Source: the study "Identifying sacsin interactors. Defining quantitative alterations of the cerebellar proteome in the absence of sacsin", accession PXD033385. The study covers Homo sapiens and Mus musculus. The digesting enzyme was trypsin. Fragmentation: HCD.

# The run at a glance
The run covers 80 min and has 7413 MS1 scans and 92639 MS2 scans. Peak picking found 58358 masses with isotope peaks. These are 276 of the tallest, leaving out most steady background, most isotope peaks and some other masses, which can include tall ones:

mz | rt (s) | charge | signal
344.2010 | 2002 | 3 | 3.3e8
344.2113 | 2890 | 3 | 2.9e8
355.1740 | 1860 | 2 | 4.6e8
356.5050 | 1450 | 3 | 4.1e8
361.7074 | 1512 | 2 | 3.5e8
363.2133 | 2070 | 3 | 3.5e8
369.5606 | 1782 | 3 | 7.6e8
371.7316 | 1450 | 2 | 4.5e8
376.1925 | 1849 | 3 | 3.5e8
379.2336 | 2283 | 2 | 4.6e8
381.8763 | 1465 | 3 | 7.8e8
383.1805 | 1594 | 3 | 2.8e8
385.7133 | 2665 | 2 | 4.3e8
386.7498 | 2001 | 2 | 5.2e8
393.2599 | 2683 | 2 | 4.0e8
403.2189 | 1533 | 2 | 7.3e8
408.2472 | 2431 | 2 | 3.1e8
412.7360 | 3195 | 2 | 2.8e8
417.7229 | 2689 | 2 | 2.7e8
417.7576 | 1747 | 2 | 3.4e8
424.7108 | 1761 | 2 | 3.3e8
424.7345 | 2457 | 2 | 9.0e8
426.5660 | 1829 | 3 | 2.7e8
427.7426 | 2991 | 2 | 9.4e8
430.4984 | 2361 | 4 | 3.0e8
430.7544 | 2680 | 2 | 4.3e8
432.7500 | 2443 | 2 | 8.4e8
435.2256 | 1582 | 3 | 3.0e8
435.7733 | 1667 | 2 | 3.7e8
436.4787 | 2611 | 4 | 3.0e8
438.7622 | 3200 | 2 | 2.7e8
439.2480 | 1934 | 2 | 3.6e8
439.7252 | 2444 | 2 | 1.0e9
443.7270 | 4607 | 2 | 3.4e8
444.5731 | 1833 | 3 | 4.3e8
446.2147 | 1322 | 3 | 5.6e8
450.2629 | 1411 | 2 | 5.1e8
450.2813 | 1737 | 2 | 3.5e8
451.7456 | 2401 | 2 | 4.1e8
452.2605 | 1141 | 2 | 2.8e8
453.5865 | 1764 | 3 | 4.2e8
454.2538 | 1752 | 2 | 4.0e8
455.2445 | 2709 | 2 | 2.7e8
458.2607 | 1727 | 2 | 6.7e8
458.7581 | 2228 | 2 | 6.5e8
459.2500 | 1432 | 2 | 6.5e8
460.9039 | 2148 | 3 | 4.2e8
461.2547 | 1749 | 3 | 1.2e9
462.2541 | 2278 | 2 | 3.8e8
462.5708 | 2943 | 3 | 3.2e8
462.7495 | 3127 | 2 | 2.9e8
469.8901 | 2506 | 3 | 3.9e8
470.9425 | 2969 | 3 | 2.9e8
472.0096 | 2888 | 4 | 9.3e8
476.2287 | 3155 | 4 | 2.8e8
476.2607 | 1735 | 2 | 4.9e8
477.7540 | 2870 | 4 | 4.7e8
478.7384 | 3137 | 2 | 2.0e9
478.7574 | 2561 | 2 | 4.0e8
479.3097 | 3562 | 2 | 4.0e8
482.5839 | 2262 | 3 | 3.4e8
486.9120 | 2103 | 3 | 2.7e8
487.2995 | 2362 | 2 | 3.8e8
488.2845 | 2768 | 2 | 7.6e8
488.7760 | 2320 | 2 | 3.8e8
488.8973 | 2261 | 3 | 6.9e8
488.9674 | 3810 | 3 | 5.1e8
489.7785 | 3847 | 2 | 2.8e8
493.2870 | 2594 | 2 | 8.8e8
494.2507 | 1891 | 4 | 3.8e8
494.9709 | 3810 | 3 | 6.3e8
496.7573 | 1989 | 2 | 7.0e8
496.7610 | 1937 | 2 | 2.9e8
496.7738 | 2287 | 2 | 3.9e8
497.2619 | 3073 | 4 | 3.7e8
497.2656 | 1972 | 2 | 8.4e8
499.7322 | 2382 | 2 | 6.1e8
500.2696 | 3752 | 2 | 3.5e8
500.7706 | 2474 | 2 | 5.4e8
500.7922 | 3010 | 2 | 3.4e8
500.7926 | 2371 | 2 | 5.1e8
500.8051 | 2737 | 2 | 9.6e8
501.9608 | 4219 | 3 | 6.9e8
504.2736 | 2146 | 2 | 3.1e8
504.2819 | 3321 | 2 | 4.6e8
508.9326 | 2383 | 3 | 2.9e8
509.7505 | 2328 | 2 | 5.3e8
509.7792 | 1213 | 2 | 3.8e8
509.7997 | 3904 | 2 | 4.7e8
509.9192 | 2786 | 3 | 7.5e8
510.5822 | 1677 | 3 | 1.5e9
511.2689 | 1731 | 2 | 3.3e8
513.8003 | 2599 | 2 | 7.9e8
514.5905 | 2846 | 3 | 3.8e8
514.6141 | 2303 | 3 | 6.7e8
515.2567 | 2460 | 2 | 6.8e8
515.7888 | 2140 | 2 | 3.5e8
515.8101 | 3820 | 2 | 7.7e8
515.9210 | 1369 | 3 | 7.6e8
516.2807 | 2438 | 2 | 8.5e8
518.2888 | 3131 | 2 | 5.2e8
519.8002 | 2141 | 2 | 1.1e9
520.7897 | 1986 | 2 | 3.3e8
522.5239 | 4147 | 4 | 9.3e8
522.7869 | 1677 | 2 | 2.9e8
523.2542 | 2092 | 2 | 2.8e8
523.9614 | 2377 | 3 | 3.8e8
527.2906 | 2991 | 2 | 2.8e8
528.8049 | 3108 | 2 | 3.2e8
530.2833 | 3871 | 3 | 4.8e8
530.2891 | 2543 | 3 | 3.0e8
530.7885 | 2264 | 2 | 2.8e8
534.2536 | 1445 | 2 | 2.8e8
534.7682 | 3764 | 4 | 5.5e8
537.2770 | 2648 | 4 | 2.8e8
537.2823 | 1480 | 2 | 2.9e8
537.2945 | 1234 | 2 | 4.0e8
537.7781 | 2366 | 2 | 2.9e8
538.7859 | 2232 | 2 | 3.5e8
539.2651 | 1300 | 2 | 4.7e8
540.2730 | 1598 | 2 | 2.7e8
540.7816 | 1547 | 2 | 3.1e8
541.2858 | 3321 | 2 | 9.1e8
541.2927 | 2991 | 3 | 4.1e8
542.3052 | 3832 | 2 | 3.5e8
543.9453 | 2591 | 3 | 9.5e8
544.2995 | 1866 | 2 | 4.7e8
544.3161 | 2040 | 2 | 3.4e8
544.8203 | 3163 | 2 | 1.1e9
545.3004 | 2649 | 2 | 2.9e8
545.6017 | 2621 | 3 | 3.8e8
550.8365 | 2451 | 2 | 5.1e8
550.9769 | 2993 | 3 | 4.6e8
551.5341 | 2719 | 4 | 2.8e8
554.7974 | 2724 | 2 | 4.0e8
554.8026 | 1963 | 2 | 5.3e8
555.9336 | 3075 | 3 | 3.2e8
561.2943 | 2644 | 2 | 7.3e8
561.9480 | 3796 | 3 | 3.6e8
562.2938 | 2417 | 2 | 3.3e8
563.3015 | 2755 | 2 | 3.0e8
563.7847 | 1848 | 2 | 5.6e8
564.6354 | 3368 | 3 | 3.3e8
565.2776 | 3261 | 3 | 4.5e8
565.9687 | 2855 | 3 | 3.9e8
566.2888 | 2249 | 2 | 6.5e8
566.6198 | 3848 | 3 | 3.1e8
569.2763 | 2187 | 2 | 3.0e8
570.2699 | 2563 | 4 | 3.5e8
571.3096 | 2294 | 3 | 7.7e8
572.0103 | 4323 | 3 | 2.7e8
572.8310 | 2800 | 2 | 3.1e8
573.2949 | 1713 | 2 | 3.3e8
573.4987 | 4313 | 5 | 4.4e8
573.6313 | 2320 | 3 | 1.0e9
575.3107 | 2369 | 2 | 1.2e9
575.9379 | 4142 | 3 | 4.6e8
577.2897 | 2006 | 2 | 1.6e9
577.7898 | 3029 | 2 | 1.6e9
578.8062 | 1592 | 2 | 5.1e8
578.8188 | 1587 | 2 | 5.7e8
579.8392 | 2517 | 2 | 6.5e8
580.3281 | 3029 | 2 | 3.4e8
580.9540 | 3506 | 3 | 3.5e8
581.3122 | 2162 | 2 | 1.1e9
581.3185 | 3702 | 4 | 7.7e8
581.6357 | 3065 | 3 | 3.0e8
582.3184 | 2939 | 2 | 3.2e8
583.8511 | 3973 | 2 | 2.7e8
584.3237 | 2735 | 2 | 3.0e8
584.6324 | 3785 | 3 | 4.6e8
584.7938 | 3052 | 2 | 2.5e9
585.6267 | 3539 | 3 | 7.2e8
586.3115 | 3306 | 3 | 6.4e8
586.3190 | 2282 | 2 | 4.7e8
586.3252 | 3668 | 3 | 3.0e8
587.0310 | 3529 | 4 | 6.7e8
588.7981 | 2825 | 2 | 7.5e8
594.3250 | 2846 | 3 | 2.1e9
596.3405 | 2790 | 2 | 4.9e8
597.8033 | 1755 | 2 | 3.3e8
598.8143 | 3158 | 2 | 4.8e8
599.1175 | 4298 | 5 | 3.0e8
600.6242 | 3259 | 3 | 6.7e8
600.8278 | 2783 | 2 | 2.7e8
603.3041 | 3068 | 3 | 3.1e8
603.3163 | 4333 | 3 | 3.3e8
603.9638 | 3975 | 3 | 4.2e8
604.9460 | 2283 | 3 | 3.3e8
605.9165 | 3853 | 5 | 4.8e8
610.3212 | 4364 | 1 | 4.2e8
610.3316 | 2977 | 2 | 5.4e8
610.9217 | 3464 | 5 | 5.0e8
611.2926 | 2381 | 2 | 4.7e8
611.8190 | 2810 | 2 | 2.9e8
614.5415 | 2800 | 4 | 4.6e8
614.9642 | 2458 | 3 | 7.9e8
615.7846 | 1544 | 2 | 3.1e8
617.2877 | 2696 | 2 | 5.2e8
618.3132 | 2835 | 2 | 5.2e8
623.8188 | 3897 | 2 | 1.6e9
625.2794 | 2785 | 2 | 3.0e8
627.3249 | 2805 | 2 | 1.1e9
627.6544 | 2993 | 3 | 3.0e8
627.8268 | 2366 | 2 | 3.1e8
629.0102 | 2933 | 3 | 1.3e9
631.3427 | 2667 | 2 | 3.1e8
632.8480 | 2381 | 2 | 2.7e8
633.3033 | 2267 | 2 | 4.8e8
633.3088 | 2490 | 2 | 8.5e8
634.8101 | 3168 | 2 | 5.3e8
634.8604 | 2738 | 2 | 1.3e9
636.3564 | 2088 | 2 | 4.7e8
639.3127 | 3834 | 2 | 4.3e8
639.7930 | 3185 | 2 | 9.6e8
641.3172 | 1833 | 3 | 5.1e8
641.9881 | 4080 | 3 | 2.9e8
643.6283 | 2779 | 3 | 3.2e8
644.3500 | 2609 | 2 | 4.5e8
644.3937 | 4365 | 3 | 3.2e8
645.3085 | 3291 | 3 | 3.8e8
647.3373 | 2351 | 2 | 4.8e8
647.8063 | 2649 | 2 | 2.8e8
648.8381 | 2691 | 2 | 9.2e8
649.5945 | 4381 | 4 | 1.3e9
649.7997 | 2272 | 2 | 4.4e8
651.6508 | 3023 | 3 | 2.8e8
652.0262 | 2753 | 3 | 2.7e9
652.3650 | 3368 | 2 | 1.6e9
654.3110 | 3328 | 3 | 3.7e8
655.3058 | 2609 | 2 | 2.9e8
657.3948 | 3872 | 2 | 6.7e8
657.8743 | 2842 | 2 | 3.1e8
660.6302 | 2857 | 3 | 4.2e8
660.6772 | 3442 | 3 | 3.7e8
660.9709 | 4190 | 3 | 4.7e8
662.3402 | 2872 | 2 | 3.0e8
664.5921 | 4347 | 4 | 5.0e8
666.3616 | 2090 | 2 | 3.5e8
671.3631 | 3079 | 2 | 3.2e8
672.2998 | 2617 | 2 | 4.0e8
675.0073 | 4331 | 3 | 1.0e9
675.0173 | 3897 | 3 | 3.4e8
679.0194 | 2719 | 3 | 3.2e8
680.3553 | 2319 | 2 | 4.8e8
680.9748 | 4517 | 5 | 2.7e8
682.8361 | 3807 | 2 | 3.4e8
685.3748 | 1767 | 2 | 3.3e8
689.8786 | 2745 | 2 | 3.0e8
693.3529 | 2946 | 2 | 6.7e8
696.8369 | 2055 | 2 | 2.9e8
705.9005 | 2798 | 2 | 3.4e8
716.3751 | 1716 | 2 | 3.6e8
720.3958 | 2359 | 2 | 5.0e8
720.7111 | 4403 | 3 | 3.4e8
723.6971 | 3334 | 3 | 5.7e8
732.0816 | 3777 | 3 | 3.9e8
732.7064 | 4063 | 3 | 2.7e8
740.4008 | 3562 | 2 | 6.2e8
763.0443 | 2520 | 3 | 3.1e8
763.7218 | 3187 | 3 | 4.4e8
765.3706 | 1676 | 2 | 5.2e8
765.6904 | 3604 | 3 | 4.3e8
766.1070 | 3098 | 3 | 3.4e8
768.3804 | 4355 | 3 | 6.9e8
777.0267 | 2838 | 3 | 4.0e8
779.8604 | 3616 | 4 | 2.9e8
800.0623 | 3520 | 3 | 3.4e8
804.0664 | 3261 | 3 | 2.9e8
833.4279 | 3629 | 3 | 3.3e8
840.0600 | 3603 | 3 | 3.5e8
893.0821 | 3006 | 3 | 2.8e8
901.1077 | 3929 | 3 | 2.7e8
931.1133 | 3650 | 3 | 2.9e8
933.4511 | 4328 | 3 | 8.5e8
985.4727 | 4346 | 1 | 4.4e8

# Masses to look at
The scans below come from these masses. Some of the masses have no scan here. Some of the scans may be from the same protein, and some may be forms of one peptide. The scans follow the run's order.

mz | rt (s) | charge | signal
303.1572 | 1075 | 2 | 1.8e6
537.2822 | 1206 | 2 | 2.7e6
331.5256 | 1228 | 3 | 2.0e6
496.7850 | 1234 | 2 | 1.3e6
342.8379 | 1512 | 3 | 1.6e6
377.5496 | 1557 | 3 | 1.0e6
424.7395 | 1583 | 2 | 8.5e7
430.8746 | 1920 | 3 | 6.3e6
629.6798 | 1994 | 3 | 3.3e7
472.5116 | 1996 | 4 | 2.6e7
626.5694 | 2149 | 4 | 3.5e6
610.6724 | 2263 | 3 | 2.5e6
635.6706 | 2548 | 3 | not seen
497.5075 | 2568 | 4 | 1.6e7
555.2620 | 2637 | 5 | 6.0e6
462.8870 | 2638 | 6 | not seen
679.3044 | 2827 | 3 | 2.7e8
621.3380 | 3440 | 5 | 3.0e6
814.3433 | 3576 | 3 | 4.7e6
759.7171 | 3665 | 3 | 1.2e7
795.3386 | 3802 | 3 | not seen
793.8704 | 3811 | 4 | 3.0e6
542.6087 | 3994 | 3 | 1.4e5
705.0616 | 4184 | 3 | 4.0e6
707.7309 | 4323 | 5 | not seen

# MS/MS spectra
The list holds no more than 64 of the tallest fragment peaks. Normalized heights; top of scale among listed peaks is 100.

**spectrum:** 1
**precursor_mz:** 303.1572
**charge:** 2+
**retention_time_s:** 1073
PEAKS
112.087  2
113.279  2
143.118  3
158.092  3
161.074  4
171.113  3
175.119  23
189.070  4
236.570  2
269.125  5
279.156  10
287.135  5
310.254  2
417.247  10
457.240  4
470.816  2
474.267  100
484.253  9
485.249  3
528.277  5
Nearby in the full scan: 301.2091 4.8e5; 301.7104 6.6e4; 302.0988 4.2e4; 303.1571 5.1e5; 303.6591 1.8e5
Likeliest peptide: MVGGGGK, tentative or MGVGGGK, speculative
From: Histone PARylation factor 1 (Hpf1, Q8CFE2), if the peptide is right
Identified fragments, taking the likeliest candidate: y6-NH3 457.240; y6 474.267

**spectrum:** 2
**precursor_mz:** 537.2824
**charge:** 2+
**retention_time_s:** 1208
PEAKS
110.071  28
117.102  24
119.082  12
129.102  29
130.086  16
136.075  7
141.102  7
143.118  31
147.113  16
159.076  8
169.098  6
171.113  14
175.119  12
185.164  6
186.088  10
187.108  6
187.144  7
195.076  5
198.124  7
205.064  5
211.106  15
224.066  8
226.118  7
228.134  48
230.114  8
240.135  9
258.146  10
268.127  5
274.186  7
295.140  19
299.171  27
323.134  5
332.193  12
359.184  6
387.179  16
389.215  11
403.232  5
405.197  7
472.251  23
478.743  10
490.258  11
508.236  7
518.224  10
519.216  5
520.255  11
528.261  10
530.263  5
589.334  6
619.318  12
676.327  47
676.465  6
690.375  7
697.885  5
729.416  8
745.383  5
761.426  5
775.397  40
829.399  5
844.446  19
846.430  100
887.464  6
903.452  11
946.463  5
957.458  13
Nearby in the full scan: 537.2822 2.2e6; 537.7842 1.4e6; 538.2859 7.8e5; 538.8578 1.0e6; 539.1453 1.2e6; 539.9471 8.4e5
Likeliest peptide: VQAVGTDEVR, firm
From: BTB/POZ domain-containing protein 17 (Btbd17, Q9DB72)
Identified fragments: y1 175.119; b2-NH3 211.106; b2 228.134; VGT-H2O internal 240.135; VGT internal 258.146; y2 274.186; b3 299.171; y3 403.232; y9-H2O(2+) 478.743; y6 676.327; y7 775.397; y8-NH3 829.399; y8 846.430; y9-NH3 957.458

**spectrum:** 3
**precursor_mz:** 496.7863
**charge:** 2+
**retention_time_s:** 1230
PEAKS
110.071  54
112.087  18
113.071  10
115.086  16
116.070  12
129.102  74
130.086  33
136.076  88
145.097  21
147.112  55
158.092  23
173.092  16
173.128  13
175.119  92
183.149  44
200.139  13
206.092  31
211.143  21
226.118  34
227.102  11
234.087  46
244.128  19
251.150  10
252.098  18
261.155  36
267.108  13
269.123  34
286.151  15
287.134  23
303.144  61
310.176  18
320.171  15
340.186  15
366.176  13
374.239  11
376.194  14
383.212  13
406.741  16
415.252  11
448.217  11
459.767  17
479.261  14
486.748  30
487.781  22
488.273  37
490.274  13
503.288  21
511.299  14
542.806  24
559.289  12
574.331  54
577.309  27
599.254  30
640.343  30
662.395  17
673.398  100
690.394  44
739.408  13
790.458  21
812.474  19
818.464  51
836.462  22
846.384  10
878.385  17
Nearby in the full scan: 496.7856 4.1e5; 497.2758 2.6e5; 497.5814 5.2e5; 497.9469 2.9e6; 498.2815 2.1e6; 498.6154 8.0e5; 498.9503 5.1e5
Likeliest peptide: YRVASLQR, firm
From: BTB/POZ domain-containing protein 17 (Btbd17, Q9DB72)
Identified fragments: R-NH3 immonium 112.087; Y immonium 136.076; y1-NH3 158.092; y1 175.119; y2-NH3 286.151; b2-NH3 303.144; b2 320.171; y7-NH3(2+) 406.741; y7(2+) 415.252; prec-H2O(2+) 487.781; prec-NH3(2+) 488.273; b4 490.274; y4 503.288; y5 574.331; b5 577.309; a6 662.395; y6 673.398; b6 690.394; y7-NH3 812.474

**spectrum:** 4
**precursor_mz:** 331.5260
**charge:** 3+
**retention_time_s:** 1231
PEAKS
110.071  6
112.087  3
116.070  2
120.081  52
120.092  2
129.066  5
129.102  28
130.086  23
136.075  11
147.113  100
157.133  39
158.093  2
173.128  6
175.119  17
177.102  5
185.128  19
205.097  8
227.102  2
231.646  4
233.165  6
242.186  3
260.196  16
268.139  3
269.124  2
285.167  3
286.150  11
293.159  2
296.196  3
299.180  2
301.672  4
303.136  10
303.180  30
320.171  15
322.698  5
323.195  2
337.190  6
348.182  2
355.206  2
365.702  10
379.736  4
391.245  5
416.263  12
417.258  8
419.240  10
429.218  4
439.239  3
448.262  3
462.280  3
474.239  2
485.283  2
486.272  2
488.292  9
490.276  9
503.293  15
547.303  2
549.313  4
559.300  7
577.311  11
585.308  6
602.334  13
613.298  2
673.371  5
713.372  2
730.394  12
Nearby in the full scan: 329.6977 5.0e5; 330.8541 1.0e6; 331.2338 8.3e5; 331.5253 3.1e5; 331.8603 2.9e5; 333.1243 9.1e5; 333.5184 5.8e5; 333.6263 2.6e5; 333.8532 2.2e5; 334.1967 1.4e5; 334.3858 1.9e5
The same neutral mass as scan 3, in a different charge state and at about the same time. The peaks in common include that scan's b2, b4, b5, y1 and y4.
Likeliest peptide: YRVASLQR, firm
From: BTB/POZ domain-containing protein 17 (Btbd17, Q9DB72)
Identified fragments: R-NH3 immonium 112.087; Y immonium 136.075; y1-NH3 158.093; y1 175.119; y2-H2O 285.167; y2-NH3 286.150; y2 303.180; b2 320.171; b6-NH3(2+) 337.190; a3 391.245; y3 416.263; b3 419.240; a4 462.280; y4-H2O 485.283; y4-NH3 486.272; b4 490.276; y4 503.293; a5 549.313; b5-H2O 559.300; b5 577.311; b6-NH3 673.371

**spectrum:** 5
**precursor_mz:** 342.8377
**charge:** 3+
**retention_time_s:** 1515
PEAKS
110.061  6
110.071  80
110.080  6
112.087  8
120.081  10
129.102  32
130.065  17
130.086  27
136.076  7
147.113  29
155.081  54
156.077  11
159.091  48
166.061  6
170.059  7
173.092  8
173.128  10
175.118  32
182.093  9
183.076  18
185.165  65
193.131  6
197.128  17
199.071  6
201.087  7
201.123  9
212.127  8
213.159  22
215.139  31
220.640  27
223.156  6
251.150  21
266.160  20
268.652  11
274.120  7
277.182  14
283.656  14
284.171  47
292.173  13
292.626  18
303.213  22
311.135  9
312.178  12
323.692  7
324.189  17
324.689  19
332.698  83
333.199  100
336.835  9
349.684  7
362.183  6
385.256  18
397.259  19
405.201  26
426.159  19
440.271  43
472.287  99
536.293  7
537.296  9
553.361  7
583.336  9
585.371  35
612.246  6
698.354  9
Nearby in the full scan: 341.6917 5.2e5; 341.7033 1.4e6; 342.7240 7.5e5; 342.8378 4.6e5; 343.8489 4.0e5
Likeliest peptide: QAEDWLHK, firm
From: Elongation factor Ts, mitochondrial (Tsfm, Q9CZR8)
Identified fragments: H immonium 110.071; y1-H2O 129.102; y1-NH3 130.086; y1 147.113; W immonium 159.091; b2-H2O 182.093; b2-NH3 183.076; y2-H2O 266.160; y4-NH3(2+) 283.656; y2 284.171; y4(2+) 292.173; b3-H2O 311.135; prec-H2O(3+) 336.835; y5(2+) 349.684; y3 397.259; y6-H2O(2+) 405.201; b4-H2O 426.159; y4 583.336; b5-H2O 612.246; y5 698.354

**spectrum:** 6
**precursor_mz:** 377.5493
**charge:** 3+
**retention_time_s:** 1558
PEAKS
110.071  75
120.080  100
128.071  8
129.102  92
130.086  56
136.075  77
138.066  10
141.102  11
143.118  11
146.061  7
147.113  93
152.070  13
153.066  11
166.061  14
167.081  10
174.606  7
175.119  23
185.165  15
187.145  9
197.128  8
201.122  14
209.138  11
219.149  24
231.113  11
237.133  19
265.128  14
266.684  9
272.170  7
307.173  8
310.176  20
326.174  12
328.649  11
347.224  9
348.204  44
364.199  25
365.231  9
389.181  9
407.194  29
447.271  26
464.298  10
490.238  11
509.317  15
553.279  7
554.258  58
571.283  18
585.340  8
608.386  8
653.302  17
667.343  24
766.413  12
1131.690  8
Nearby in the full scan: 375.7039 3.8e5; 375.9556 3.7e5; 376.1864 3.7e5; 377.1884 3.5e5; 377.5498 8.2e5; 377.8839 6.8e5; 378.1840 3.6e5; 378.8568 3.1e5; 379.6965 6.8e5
Likeliest peptide: KVHVIFN[-17.0265]YK, fair
From: Calreticulin (Calr, P14211), if the peptide is right
Identified fragments: H immonium 110.071; F immonium 120.080; y1-H2O 129.102; y1-NH3 130.086; Y immonium 136.075; y1 147.113; b3-NH3(2+) 174.606; VH-CO internal 209.138; VH internal 237.133; y2 310.176; b3-H2O 347.224; b3-NH3 348.204; b3 365.231; y3-H2O 389.181; y3 407.194; b4-NH3 447.271; b4 464.298; y4 554.258; y5 667.343; y6 766.413

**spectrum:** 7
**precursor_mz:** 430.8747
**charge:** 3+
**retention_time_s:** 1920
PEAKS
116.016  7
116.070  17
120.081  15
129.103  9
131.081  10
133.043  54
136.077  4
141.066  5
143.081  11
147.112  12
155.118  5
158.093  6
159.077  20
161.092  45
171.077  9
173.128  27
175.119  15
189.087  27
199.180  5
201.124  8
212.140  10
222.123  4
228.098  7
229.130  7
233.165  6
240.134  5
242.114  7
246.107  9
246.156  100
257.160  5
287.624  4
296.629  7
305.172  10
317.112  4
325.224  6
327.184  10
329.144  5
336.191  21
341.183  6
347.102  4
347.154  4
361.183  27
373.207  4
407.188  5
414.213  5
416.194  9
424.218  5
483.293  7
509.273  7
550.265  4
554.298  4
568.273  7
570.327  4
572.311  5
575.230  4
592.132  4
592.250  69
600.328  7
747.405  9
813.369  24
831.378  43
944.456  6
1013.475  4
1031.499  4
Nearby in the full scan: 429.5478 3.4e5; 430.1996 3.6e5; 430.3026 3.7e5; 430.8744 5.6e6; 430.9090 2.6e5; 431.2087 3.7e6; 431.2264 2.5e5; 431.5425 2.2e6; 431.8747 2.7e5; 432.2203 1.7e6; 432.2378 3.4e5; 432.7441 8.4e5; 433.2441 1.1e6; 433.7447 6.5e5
Likeliest peptide: none found

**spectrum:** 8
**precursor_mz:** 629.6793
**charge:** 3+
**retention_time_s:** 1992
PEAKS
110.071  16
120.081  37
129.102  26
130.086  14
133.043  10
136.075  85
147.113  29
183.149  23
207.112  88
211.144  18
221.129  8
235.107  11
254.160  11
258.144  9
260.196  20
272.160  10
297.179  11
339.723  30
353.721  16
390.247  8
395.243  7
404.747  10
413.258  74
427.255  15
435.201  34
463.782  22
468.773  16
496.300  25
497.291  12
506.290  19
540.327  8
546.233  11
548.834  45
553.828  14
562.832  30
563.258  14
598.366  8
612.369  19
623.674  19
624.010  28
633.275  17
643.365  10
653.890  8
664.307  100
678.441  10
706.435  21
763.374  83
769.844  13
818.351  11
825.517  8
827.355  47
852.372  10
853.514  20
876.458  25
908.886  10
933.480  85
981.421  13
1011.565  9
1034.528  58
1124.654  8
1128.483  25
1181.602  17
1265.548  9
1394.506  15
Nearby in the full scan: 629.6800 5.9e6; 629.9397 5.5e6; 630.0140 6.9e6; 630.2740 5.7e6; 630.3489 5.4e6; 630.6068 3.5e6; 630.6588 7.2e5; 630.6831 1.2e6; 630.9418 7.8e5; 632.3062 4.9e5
Likeliest peptide: RPNKPLFTGLVTQC[+57.0215]QK, firm
From: NAD(P)H-hydrate epimerase (Naxe, Q8K4Z3)
Identified fragments: F immonium 120.081; y1-H2O 129.102; y1-NH3 130.086; C(cam) immonium 133.043; y1 147.113; PL-CO internal 183.149; PL internal 211.144; b2 254.160; y2-NH3 258.144; TGL internal 272.160; b5(2+) 297.179; b6(2+) 353.721; b7(2+) 427.255; y3 435.201; b8-H2O(2+) 468.773; b4 496.300; b9(2+) 506.290; y4-NH3 546.233; b10-H2O(2+) 553.828; b10(2+) 562.832; y4 563.258; b11(2+) 612.369; prec-H2O(3+) 623.674; prec-H2O(3+) 13C 624.010; b12-H2O(2+) 653.890; y5 664.307; a6 678.441; b6 706.435; y6 763.374; y7 876.458; y8 933.480; b9 1011.565; y9 1034.528; b10 1124.654; y10 1181.602
Apparently also in the isolation window: AYDATTHFETTC[+57.0215]DDIK, 3+, precursor 629.94. Ions: b2 235.107; y2 260.196; y7 852.372; y8 981.421; y9 1128.483; y10 1265.548

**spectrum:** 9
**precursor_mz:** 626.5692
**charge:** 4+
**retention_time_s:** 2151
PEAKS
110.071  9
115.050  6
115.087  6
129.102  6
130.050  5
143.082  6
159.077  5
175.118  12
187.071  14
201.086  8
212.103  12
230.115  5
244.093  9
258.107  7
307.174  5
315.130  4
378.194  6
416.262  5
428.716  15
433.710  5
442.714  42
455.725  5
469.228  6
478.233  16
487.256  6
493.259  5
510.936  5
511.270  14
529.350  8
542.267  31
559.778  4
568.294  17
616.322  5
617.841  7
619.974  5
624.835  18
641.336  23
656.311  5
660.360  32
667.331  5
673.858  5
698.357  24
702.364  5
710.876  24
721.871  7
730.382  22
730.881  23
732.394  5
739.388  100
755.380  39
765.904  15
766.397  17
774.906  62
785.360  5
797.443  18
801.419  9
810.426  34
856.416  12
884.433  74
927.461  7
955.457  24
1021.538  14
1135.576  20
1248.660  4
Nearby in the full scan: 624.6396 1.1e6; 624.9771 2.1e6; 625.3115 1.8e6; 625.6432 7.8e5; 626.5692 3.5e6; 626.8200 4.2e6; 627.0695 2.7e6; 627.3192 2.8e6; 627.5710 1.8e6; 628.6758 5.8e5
Likeliest peptide: AQRADVGGEAAGTAINHSHMLLQR, firm
From: BTB/POZ domain-containing protein 17 (Btbd17, Q9DB72)
Identified fragments: H immonium 110.071; GG internal 115.050; AA-CO internal 115.087; AA internal 143.082; GT internal 159.077; y1 175.118; AD internal 187.071; EA internal 201.086; AGT-H2O internal 212.103; AGT internal 230.115; GGE internal 244.093; GEA internal 258.107; GGEA internal 315.130; b8(2+) 378.194; y3 416.262; b9-H2O(2+) 433.710; b9(2+) 442.714; b10-H2O(2+) 469.228; b10(2+) 478.233; y13(3+) 493.259; y8(2+) 511.270; y4 529.350; b5 542.267; y9-NH3(2+) 559.778; y9(2+) 568.294; y10-NH3(2+) 616.322; y10(2+) 624.835; b6 641.336; y11(2+) 660.360; b7 698.357; y12-NH3(2+) 702.364; y12(2+) 710.876; y13-H2O(2+) 730.382; y13-NH3(2+) 730.881; y13(2+) 739.388; b8 755.380; y14-H2O(2+) 765.904; y14-NH3(2+) 766.397; y14(2+) 774.906; y6 797.443; y15-H2O(2+) 801.419; y15(2+) 810.426; a10 927.461; b10 955.457; y8 1021.538; y9 1135.576; y10 1248.660

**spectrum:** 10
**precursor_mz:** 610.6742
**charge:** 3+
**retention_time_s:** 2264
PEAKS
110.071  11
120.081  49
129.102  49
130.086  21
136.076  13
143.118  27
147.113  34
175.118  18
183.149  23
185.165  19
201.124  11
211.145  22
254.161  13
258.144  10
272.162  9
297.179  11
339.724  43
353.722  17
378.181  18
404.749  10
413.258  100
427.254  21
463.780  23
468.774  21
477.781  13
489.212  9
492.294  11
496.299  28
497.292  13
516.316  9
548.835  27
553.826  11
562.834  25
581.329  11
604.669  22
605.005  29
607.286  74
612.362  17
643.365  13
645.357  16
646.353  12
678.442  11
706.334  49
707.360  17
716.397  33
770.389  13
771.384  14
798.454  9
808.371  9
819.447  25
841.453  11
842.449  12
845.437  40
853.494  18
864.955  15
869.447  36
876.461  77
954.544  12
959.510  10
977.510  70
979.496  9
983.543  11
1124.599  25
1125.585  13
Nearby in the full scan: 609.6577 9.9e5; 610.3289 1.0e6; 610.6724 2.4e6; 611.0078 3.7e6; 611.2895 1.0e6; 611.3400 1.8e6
Compared with scan 8, this peptide measures about 57.02 Da lighter. The peaks in common include scan 8's b2, b4, b5(2+), b6(2+), b7(2+), b10(2+), b11(2+) and y1. Moved by the same mass, divided by the ion's charge: that scan's b9 to 954.544 (b8 here), b9(2+) to 477.781 (b8(2+) here), y3 to 378.181, y5 to 607.286, y7 to 819.447.
Likeliest peptide: RPNKPLFTGLVTQCQK, firm
From: NAD(P)H-hydrate epimerase (Naxe, Q8K4Z3)
Identified fragments: F immonium 120.081; y1-H2O 129.102; y1-NH3 130.086; y1 147.113; PL-CO internal 183.149; VT internal 201.124; PL internal 211.145; b2 254.161; y2-NH3 258.144; TGL internal 272.162; b5(2+) 297.179; b6(2+) 353.722; y3 378.181; b7(2+) 427.254; b8-H2O(2+) 468.774; b8(2+) 477.781; y4-NH3 489.212; b4 496.299; b9-H2O(2+) 497.292; b10-H2O(2+) 553.826; b10(2+) 562.834; prec-H2O(3+) 604.669; prec-NH3(3+) 605.005; y5 607.286; b11(2+) 612.362; y7 819.447; b15(2+) 842.449; b7 853.494; y8 876.461; b8 954.544; y9-H2O 959.510; y9 977.510

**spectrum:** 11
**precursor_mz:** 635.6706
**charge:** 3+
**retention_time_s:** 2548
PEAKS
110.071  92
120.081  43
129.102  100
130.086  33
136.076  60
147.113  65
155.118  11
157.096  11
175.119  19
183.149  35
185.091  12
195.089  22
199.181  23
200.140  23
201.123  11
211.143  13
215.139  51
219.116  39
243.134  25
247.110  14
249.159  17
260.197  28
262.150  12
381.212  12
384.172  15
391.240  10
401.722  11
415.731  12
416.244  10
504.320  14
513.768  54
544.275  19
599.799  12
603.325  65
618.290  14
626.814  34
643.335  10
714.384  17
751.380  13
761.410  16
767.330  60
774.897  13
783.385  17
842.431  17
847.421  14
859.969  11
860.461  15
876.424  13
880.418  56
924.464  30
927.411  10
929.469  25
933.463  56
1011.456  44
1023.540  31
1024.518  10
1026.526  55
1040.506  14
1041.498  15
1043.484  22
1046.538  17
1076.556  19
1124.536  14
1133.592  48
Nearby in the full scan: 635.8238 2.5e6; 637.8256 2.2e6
Likeliest peptide: PIKPM[+15.9949]QFLGDEETVRK selected as M+1, good
From: Phosphoglycerate mutase 1 (Pgam1, Q9DBJ1)
Identified fragments: F immonium 120.081; y1-H2O 129.102; y1-NH3 130.086; y1 147.113; a2 183.149; b2 211.143; y6(2+) 381.212; y13-CH4SO(2+) 751.380; y6 761.410; y13(2+) 783.385; y14(2+) 847.421; y8 933.463; y9 1046.538

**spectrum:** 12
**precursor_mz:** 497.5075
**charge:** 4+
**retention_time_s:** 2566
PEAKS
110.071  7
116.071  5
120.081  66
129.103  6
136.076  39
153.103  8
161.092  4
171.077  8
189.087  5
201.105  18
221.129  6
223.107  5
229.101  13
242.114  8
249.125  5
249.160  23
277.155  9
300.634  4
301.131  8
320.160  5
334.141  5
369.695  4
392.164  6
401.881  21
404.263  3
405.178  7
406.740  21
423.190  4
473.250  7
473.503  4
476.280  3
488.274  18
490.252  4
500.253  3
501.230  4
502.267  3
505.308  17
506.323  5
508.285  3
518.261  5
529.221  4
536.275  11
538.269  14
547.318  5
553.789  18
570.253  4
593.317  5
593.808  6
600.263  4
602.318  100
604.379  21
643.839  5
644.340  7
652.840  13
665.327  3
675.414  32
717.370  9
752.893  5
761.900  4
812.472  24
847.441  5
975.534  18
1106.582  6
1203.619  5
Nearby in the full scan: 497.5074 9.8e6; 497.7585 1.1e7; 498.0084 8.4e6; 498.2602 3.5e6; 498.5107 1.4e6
Likeliest peptide: IYSTAFTPMYHAVTTRK, firm
From: Glutathione reductase, mitochondrial (Gsr, P47791)
Identified fragments: H immonium 110.071; F immonium 120.081; y1-H2O 129.103; Y immonium 136.076; ST-CO internal 161.092; ST-H2O internal 171.077; ST internal 189.087; PM-CO internal 201.105; FT-CO internal 221.129; PM internal 229.101; FT internal 249.125; a2 249.160; b2 277.155; YH internal 301.131; TAF internal 320.160; PMY internal 392.164; y10(3+) 401.881; y3 404.263; y7(2+) 406.740; YSTA internal 423.190; y8(2+) 488.274; y4 505.308; b5-H2O 518.261; PMYH internal 529.221; b5 536.275; y9(2+) 553.789; y10-H2O(2+) 593.317; y10-NH3(2+) 593.808; PMYHA internal 600.263; y10(2+) 602.318; y5 604.379; y11-H2O(2+) 643.839; y11-NH3(2+) 644.340; y11(2+) 652.840; b6-H2O 665.327; y6 675.414; y12-H2O(2+) 717.370; y13-H2O(2+) 752.893; y13(2+) 761.900; y7 812.472; y8 975.534; y9 1106.582; y10 1203.619

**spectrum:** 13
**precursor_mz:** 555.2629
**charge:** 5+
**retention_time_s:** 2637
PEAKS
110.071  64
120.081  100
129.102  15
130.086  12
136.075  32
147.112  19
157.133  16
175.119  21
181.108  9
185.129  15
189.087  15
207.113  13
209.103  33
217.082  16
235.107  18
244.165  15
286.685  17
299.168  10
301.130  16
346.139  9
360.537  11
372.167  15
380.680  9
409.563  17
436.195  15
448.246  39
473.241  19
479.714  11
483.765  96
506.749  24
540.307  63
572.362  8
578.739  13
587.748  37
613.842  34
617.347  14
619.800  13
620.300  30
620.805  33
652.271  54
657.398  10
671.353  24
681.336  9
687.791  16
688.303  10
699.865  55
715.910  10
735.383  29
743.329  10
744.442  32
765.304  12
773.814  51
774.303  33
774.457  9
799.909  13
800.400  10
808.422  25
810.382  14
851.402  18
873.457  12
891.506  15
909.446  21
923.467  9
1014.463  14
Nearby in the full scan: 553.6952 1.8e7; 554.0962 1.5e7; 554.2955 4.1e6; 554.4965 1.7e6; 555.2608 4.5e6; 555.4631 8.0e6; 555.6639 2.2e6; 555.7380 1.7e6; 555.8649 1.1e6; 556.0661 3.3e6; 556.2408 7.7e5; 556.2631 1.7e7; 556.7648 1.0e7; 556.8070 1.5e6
Likeliest peptide: HAYSFHQSSEEAGDFLAHADLQRR, firm
From: BTB/POZ domain-containing protein 17 (Btbd17, Q9DB72)
Identified fragments: H immonium 110.071; F immonium 120.081; Y immonium 136.075; LA-CO internal 157.133; y1 175.119; a2 181.108; LA internal 185.129; SE-CO internal 189.087; AY-CO internal 207.113; b2 209.103; SE internal 217.082; AY internal 235.107; y4(2+) 286.685; y7(3+) 299.168; y9(3+) 360.537; b3 372.167; y10(3+) 409.563; b7(2+) 436.195; y7(2+) 448.246; b8(2+) 479.714; y8(2+) 483.765; y9(2+) 540.307; y4 572.362; b10-H2O(2+) 578.739; b10(2+) 587.748; y10(2+) 613.842; b11(2+) 652.271; y11(2+) 671.353; b12(2+) 687.791; y12(2+) 699.865; y13(2+) 735.383; b6 743.329; b14-NH3(2+) 765.304; b14(2+) 773.814; y14(2+) 799.909

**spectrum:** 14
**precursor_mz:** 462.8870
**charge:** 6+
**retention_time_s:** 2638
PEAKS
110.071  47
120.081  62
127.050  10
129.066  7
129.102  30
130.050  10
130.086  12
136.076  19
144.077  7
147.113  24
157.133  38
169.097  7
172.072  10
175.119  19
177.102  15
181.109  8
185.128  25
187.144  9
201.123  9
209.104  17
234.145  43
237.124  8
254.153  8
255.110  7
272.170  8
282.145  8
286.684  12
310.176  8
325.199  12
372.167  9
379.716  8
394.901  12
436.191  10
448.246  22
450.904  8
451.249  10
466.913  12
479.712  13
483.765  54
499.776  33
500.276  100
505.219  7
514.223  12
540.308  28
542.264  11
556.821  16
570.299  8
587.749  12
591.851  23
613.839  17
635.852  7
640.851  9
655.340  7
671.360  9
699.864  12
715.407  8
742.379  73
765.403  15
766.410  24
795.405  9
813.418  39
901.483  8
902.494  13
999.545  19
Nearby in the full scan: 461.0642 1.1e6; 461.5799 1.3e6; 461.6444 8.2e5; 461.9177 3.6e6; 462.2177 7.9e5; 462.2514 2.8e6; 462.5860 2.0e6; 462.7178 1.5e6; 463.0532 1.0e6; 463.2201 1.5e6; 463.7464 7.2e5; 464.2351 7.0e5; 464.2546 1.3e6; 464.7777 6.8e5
Same neutral mass as scan 13, in a different charge state and at about the same time. Recurring here: that scan's y1, y4(2+), y7(2+), y8(2+), y9(2+), y10(2+), y11(2+) and y12(2+).
Likeliest peptide: HAYSFHQSSEEAGDFLAHADLQRR, firm
From: BTB/POZ domain-containing protein 17 (Btbd17, Q9DB72)
Identified fragments: H immonium 110.071; F immonium 120.081; Y immonium 136.076; y1 175.119; a2 181.109; b2 209.104; y4(2+) 286.684; b3 372.167; y6(2+) 379.716; b7(2+) 436.191; y7(2+) 448.246; y12(3+) 466.913; b8(2+) 479.712; y8(2+) 483.765; b9-H2O(2+) 514.223; y9(2+) 540.308; b10(2+) 587.749; y10(2+) 613.839; y11(2+) 671.360; y12(2+) 699.864

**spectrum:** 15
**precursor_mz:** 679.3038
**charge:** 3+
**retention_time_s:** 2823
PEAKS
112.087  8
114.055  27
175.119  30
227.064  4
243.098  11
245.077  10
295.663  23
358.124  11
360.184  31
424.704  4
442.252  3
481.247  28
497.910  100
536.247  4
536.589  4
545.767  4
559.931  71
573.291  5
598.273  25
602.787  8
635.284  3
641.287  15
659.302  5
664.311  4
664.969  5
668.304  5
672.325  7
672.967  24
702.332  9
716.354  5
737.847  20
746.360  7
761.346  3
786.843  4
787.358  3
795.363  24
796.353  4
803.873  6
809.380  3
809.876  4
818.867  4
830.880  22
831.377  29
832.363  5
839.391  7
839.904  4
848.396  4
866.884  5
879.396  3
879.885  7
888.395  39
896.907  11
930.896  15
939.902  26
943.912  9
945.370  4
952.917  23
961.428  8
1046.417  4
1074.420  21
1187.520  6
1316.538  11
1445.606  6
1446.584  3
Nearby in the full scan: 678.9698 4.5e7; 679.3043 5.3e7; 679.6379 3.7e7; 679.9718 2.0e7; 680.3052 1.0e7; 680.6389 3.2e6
Likeliest peptide: [+43.0058]-AEDADMRNELEEMQRR, good
From: Synaptosomal-associated protein 25 (Snap25, P60879)
Identified fragments: R-NH3 immonium 112.087; y1 175.119; ED-H2O internal 227.064; ED internal 245.077; y4(2+) 295.663; y5(2+) 360.184; y6(2+) 424.704; y3-NH3 442.252; y7(2+) 481.247; y8(2+) 545.767; y13(3+) 559.931; y4-NH3 573.291; y14(3+) 598.273; y9(2+) 602.787; y15(3+) 641.287; y10-NH3(2+) 672.325; y5-NH3 702.332; y11-NH3(2+) 737.847; y11(2+) 746.360; y12-NH3(2+) 795.363; y12(2+) 803.873; y13-NH3(2+) 830.880; y6-NH3 831.377; y13(2+) 839.391; y6 848.396; y14-NH3(2+) 888.395; y14(2+) 896.907; y15-NH3(2+) 952.917; y15(2+) 961.428; b12 1446.584

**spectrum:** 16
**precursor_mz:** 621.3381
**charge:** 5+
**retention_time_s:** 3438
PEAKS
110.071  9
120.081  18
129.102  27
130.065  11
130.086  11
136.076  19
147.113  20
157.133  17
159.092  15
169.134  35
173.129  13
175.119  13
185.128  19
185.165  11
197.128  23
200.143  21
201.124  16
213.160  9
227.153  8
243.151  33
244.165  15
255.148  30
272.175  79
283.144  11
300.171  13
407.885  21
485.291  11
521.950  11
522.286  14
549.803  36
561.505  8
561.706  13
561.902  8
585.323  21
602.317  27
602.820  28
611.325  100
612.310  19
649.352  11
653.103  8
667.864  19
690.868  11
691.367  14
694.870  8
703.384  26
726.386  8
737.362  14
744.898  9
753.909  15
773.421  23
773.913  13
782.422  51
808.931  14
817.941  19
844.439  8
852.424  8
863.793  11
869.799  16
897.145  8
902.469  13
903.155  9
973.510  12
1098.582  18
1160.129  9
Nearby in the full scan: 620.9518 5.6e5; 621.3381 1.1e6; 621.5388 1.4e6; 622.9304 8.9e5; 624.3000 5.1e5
Likeliest peptide: WLPVSLRPVYADAAGTALPAARPEDGRPR, good
From: BTB/POZ domain-containing protein 17 (Btbd17, Q9DB72)
Identified fragments: Y immonium 136.076; AL-CO internal 157.133; W immonium 159.092; PV-CO internal 169.134; SL-CO internal 173.129; y1 175.119; AL internal 185.128; PV internal 197.128; SL internal 201.124; y4(2+) 243.151; y2-NH3 255.148; y2 272.175; b2 300.171; y11(3+) 407.885; y4 485.291; y15(3+) 521.950; y15(3+) 13C 522.286; y27(5+) 561.505; y27(5+) 13C 561.706; y27(5+) 13C2 561.902; y11-H2O(2+) 602.317; y11-NH3(2+) 602.820; y11(2+) 611.325; y12(2+) 667.864; b12-NH3(2+) 690.868; b12-NH3(2+) 13C 691.367; y13-NH3(2+) 694.870; y13(2+) 703.384; b13-NH3(2+) 726.386; y14-H2O(2+) 744.898; y14(2+) 753.909; y15-H2O(2+) 773.421; y15-NH3(2+) 773.913; y15(2+) 782.422; y16-H2O(2+) 808.931; y16(2+) 817.941; y25(3+) 869.799; y18-NH3(2+) 902.469

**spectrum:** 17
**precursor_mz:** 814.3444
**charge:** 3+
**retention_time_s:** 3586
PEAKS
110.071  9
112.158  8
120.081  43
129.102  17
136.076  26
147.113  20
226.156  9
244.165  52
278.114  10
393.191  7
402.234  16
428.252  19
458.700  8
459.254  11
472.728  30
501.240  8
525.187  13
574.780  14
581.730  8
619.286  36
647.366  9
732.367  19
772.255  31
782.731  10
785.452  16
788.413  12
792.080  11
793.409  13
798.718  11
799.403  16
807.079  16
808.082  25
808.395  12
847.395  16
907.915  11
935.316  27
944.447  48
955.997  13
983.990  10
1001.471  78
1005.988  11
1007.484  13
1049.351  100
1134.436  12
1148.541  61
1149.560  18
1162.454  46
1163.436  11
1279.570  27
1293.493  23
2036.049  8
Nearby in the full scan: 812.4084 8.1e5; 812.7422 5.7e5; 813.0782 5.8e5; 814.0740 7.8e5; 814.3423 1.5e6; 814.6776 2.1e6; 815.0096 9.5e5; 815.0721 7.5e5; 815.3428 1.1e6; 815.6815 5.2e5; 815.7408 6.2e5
Likeliest peptide: DMHGDSEYNIMFGPDIC[+57.0215]GPGTK, firm
From: Calreticulin (Calr, P14211)
Identified fragments: H immonium 110.071; F immonium 120.081; y1-H2O 129.102; Y immonium 136.076; y1 147.113; YN internal 278.114; y4 402.234; y5 459.254; y9(2+) 472.728; y10(2+) 501.240; b9(2+) 525.187; y11(2+) 574.780; b10(2+) 581.730; y6 619.286; y7 732.367; b7 772.255; y8 847.395; b8 935.316; y9 944.447; y10 1001.471; b9 1049.351; y11 1148.541; b10 1162.454; y12 1279.570; b11 1293.493

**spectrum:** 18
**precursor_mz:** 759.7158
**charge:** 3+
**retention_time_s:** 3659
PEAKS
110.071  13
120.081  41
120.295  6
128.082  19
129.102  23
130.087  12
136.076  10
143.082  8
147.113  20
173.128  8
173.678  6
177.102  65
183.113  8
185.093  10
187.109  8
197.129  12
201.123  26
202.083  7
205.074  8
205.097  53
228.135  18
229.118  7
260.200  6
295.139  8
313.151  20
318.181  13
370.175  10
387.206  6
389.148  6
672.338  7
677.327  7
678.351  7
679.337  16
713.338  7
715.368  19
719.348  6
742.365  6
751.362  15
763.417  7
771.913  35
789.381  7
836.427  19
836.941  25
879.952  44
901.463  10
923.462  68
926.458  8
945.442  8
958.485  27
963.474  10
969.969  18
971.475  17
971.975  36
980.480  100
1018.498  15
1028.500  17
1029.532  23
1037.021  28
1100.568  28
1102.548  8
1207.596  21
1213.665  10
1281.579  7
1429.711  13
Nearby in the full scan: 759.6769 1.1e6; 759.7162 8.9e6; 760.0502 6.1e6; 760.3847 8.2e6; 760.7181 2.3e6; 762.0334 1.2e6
Likeliest peptide: GFLNSSELSELAAGPDREGSLK, firm
From: Elongation factor Ts, mitochondrial (Tsfm, Q9CZR8)
Identified fragments: F immonium 120.081; y1-H2O 129.102; y1-NH3 130.087; AA internal 143.082; y1 147.113; LS-CO internal 173.128; a2 177.102; LS-H2O internal 183.113; LS internal 201.123; NS internal 202.083; b2 205.097; LN internal 228.135; y2 260.200; b3 318.181; y14(2+) 715.368; y15(2+) 771.913; y16(2+) 836.427; y17(2+) 879.952; y8 901.463; y18(2+) 923.462; y9 958.485; y19-H2O(2+) 971.475; y19-NH3(2+) 971.975; y19(2+) 980.480; y20-NH3(2+) 1028.500; y10 1029.532; y20(2+) 1037.021; y11 1100.568; y12 1213.665; y14 1429.711

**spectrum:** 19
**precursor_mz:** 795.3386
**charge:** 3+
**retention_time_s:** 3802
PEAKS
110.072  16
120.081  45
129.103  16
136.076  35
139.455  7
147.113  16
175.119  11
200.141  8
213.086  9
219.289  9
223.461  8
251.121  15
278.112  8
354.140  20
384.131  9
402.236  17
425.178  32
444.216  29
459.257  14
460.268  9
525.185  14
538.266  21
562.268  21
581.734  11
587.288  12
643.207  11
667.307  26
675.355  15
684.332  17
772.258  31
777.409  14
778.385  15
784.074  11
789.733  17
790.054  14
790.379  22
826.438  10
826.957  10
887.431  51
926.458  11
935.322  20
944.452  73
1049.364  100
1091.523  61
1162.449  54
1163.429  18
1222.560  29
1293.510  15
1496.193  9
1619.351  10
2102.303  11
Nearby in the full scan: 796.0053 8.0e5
Against scan 17, this peptide measures about 57.02 Da lighter. The peaks in common include that scan's b8, b9, b9(2+), b10, b10(2+), y1, y4 and y5. Shifted by that mass, divided by the ion's charge: scan 17's y6 to 562.268, y7 to 675.355, y8 to 790.379, y9 to 887.431, y9(2+) to 444.216.
Likeliest peptide: DMHGDSEYNIMFGPDICGPGTK, firm
From: Calreticulin (Calr, P14211)
Identified fragments: H immonium 110.072; F immonium 120.081; y1-H2O 129.103; Y immonium 136.076; y1 147.113; PD internal 213.086; YN internal 278.112; b3 384.131; y4 402.236; y9(2+) 444.216; y5 459.257; b9(2+) 525.185; y6 562.268; b10(2+) 581.734; y7 675.355; b7 772.258; y8 790.379; y9 887.431; b8 935.322; y10 944.452; b9 1049.364; y11 1091.523; b10 1162.449; y12 1222.560

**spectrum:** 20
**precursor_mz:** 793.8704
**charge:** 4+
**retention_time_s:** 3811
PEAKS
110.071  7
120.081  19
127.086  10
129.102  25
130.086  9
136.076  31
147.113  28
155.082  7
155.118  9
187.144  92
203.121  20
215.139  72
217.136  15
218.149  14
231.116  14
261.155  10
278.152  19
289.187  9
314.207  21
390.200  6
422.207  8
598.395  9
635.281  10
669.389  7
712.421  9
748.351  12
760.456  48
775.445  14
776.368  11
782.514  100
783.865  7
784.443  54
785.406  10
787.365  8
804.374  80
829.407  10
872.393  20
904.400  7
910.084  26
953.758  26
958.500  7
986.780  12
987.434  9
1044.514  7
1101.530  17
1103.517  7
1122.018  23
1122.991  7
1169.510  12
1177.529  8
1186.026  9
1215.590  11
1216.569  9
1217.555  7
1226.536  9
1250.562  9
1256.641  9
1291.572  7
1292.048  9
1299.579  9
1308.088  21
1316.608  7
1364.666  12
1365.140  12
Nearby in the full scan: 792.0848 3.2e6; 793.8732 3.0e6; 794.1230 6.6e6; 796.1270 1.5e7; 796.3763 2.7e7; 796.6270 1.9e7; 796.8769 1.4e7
Likeliest peptide: TLVMLDEQGEQLDRVEEGMNHINQDMK, good
From: a variant or close relative of Synaptosomal-associated protein 25 (Snap25, P60879)
Identified fragments: H immonium 110.071; y1-H2O 129.102; y1-NH3 130.086; y1 147.113; a2 187.144; b2 215.139; y2 278.152; b3 314.207; y5 635.281; y6 748.351; y22(3+) 872.393; y23(3+) 910.084; y24(3+) 953.758; y25(3+) 986.780; y19(2+) 1122.018; y10-H2O 1169.510; y20-NH3(2+) 1177.529; y20(2+) 1186.026; y21(2+) 1250.562; y22-NH3(2+) 1299.579; y22(2+) 1308.088

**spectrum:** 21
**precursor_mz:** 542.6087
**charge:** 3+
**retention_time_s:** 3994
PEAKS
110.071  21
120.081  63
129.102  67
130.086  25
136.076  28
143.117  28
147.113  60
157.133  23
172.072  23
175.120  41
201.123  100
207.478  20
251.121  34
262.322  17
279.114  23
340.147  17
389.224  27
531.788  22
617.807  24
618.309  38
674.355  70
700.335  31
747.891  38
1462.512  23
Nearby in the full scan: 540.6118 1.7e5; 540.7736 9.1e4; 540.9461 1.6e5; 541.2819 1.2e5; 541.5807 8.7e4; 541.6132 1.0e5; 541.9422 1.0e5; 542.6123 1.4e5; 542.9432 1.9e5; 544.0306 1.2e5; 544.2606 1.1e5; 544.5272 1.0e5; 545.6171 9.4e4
Likeliest peptide: MFLGDAVDVFEARR, good
From: Nucleoporin p58/p45 (Nup58, Q8R332)
Identified fragments: F immonium 120.081; y1 175.120; a2 251.121; b2 279.114; y6(2+) 389.224; y9(2+) 531.788; y11(2+) 617.807; y12(2+) 674.355; y13(2+) 747.891

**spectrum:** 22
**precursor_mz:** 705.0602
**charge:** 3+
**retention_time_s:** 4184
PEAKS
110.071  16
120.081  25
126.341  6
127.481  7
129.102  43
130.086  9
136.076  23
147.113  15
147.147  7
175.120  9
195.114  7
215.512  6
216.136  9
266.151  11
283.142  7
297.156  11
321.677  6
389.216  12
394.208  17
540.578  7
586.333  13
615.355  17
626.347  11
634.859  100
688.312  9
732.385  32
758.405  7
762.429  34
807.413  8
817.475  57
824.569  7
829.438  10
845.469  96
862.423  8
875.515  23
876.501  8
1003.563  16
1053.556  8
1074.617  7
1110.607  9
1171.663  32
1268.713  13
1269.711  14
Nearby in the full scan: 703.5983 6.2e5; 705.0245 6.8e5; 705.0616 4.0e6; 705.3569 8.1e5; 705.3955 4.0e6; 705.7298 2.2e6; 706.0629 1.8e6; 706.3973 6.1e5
Likeliest peptide: AIRYPMIPPAQLFQLQAR, firm
From: BTB/POZ domain-containing protein 17 (Btbd17, Q9DB72)
Identified fragments: F immonium 120.081; Y immonium 136.076; y1 175.120; PP internal 195.114; PPA internal 266.151; PAQ internal 297.156; QLF internal 389.216; PPAQ internal 394.208; y10(2+) 586.333; y5 615.355; y11-NH3(2+) 626.347; y11(2+) 634.859; b6 732.385; y6 762.429; a7 817.475; b7 845.469; y7 875.515; y8 1003.563; y9 1074.617; b10 1110.607; y10 1171.663; y11 1268.713; y11 13C 1269.711

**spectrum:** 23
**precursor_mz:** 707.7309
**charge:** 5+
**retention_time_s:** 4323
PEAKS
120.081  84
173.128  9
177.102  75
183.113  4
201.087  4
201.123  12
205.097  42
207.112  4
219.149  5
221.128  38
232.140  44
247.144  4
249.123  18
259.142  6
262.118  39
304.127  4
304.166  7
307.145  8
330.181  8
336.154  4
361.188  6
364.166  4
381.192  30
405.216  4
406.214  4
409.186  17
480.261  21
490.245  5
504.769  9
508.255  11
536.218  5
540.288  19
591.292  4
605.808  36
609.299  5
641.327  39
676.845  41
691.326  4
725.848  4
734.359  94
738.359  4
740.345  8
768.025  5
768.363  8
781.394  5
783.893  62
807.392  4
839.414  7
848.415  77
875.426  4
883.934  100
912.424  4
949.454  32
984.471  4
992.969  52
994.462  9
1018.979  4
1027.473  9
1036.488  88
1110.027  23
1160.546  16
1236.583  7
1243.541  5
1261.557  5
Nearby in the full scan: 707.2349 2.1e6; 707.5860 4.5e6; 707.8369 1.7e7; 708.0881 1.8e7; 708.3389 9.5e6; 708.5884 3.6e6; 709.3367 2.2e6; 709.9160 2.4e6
Likeliest peptide: no peptide assigned

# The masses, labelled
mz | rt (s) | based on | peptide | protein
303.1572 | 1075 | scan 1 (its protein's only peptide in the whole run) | MVGGGGK (only a guess) | Hpf1, if the peptide is right (rests on one peptide)
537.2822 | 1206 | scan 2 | VQAVGTDEVR | Btbd17
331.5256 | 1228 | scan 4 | YRVASLQR | Btbd17
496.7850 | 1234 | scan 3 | YRVASLQR | Btbd17
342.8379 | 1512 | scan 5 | QAEDWLHK | Tsfm
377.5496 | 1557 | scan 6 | KVHVIFN[-17.0265]YK (uncertain) | Calr, if the peptide is right
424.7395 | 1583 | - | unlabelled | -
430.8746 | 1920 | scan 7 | unlabelled | -
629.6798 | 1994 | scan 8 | RPNKPLFTGLVTQC[+57.0215]QK | Naxe
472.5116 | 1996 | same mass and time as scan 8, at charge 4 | RPNKPLFTGLVTQC[+57.0215]QK | Naxe
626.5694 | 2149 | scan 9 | AQRADVGGEAAGTAINHSHMLLQR | Btbd17
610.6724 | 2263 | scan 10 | RPNKPLFTGLVTQCQK | Naxe
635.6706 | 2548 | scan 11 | PIKPM[+15.9949]QFLGDEETVRK selected as M+1 | Pgam1
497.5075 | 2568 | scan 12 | IYSTAFTPMYHAVTTRK | Gsr
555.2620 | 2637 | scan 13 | HAYSFHQSSEEAGDFLAHADLQRR | Btbd17
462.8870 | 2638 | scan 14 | HAYSFHQSSEEAGDFLAHADLQRR | Btbd17
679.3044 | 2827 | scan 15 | [+43.0058]-AEDADMRNELEEMQRR | Snap25
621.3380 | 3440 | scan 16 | WLPVSLRPVYADAAGTALPAARPEDGRPR | Btbd17
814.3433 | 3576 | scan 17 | DMHGDSEYNIMFGPDIC[+57.0215]GPGTK | Calr
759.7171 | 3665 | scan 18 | GFLNSSELSELAAGPDREGSLK | Tsfm
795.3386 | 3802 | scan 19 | DMHGDSEYNIMFGPDICGPGTK | Calr
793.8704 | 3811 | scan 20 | TLVMLDEQGEQLDRVEEGMNHINQDMK | a variant or close relative of Snap25
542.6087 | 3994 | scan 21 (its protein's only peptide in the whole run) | MFLGDAVDVFEARR | Nup58 (rests on one peptide)
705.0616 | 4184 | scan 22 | AIRYPMIPPAQLFQLQAR | Btbd17
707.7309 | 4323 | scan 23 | unlabelled | -

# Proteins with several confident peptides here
- Scans 2, 3, 4, 9, 13, 14, 16 and 22: 6 peptides of BTB/POZ domain-containing protein 17 (Btbd17, Q9DB72). These scans cover residues 29-52, 69-78, 145-152, 254-271, 364-392 and 427-450 of its 478 residues.
- Scans 5 and 18: 2 peptides of Elongation factor Ts, mitochondrial (Tsfm, Q9CZR8). These scans cover residues 76-83 and 161-182 of its 324 residues.
- Scans 15 and 20: 2 peptides of Synaptosomal-associated protein 25 (Snap25, P60879) or of its close relatives.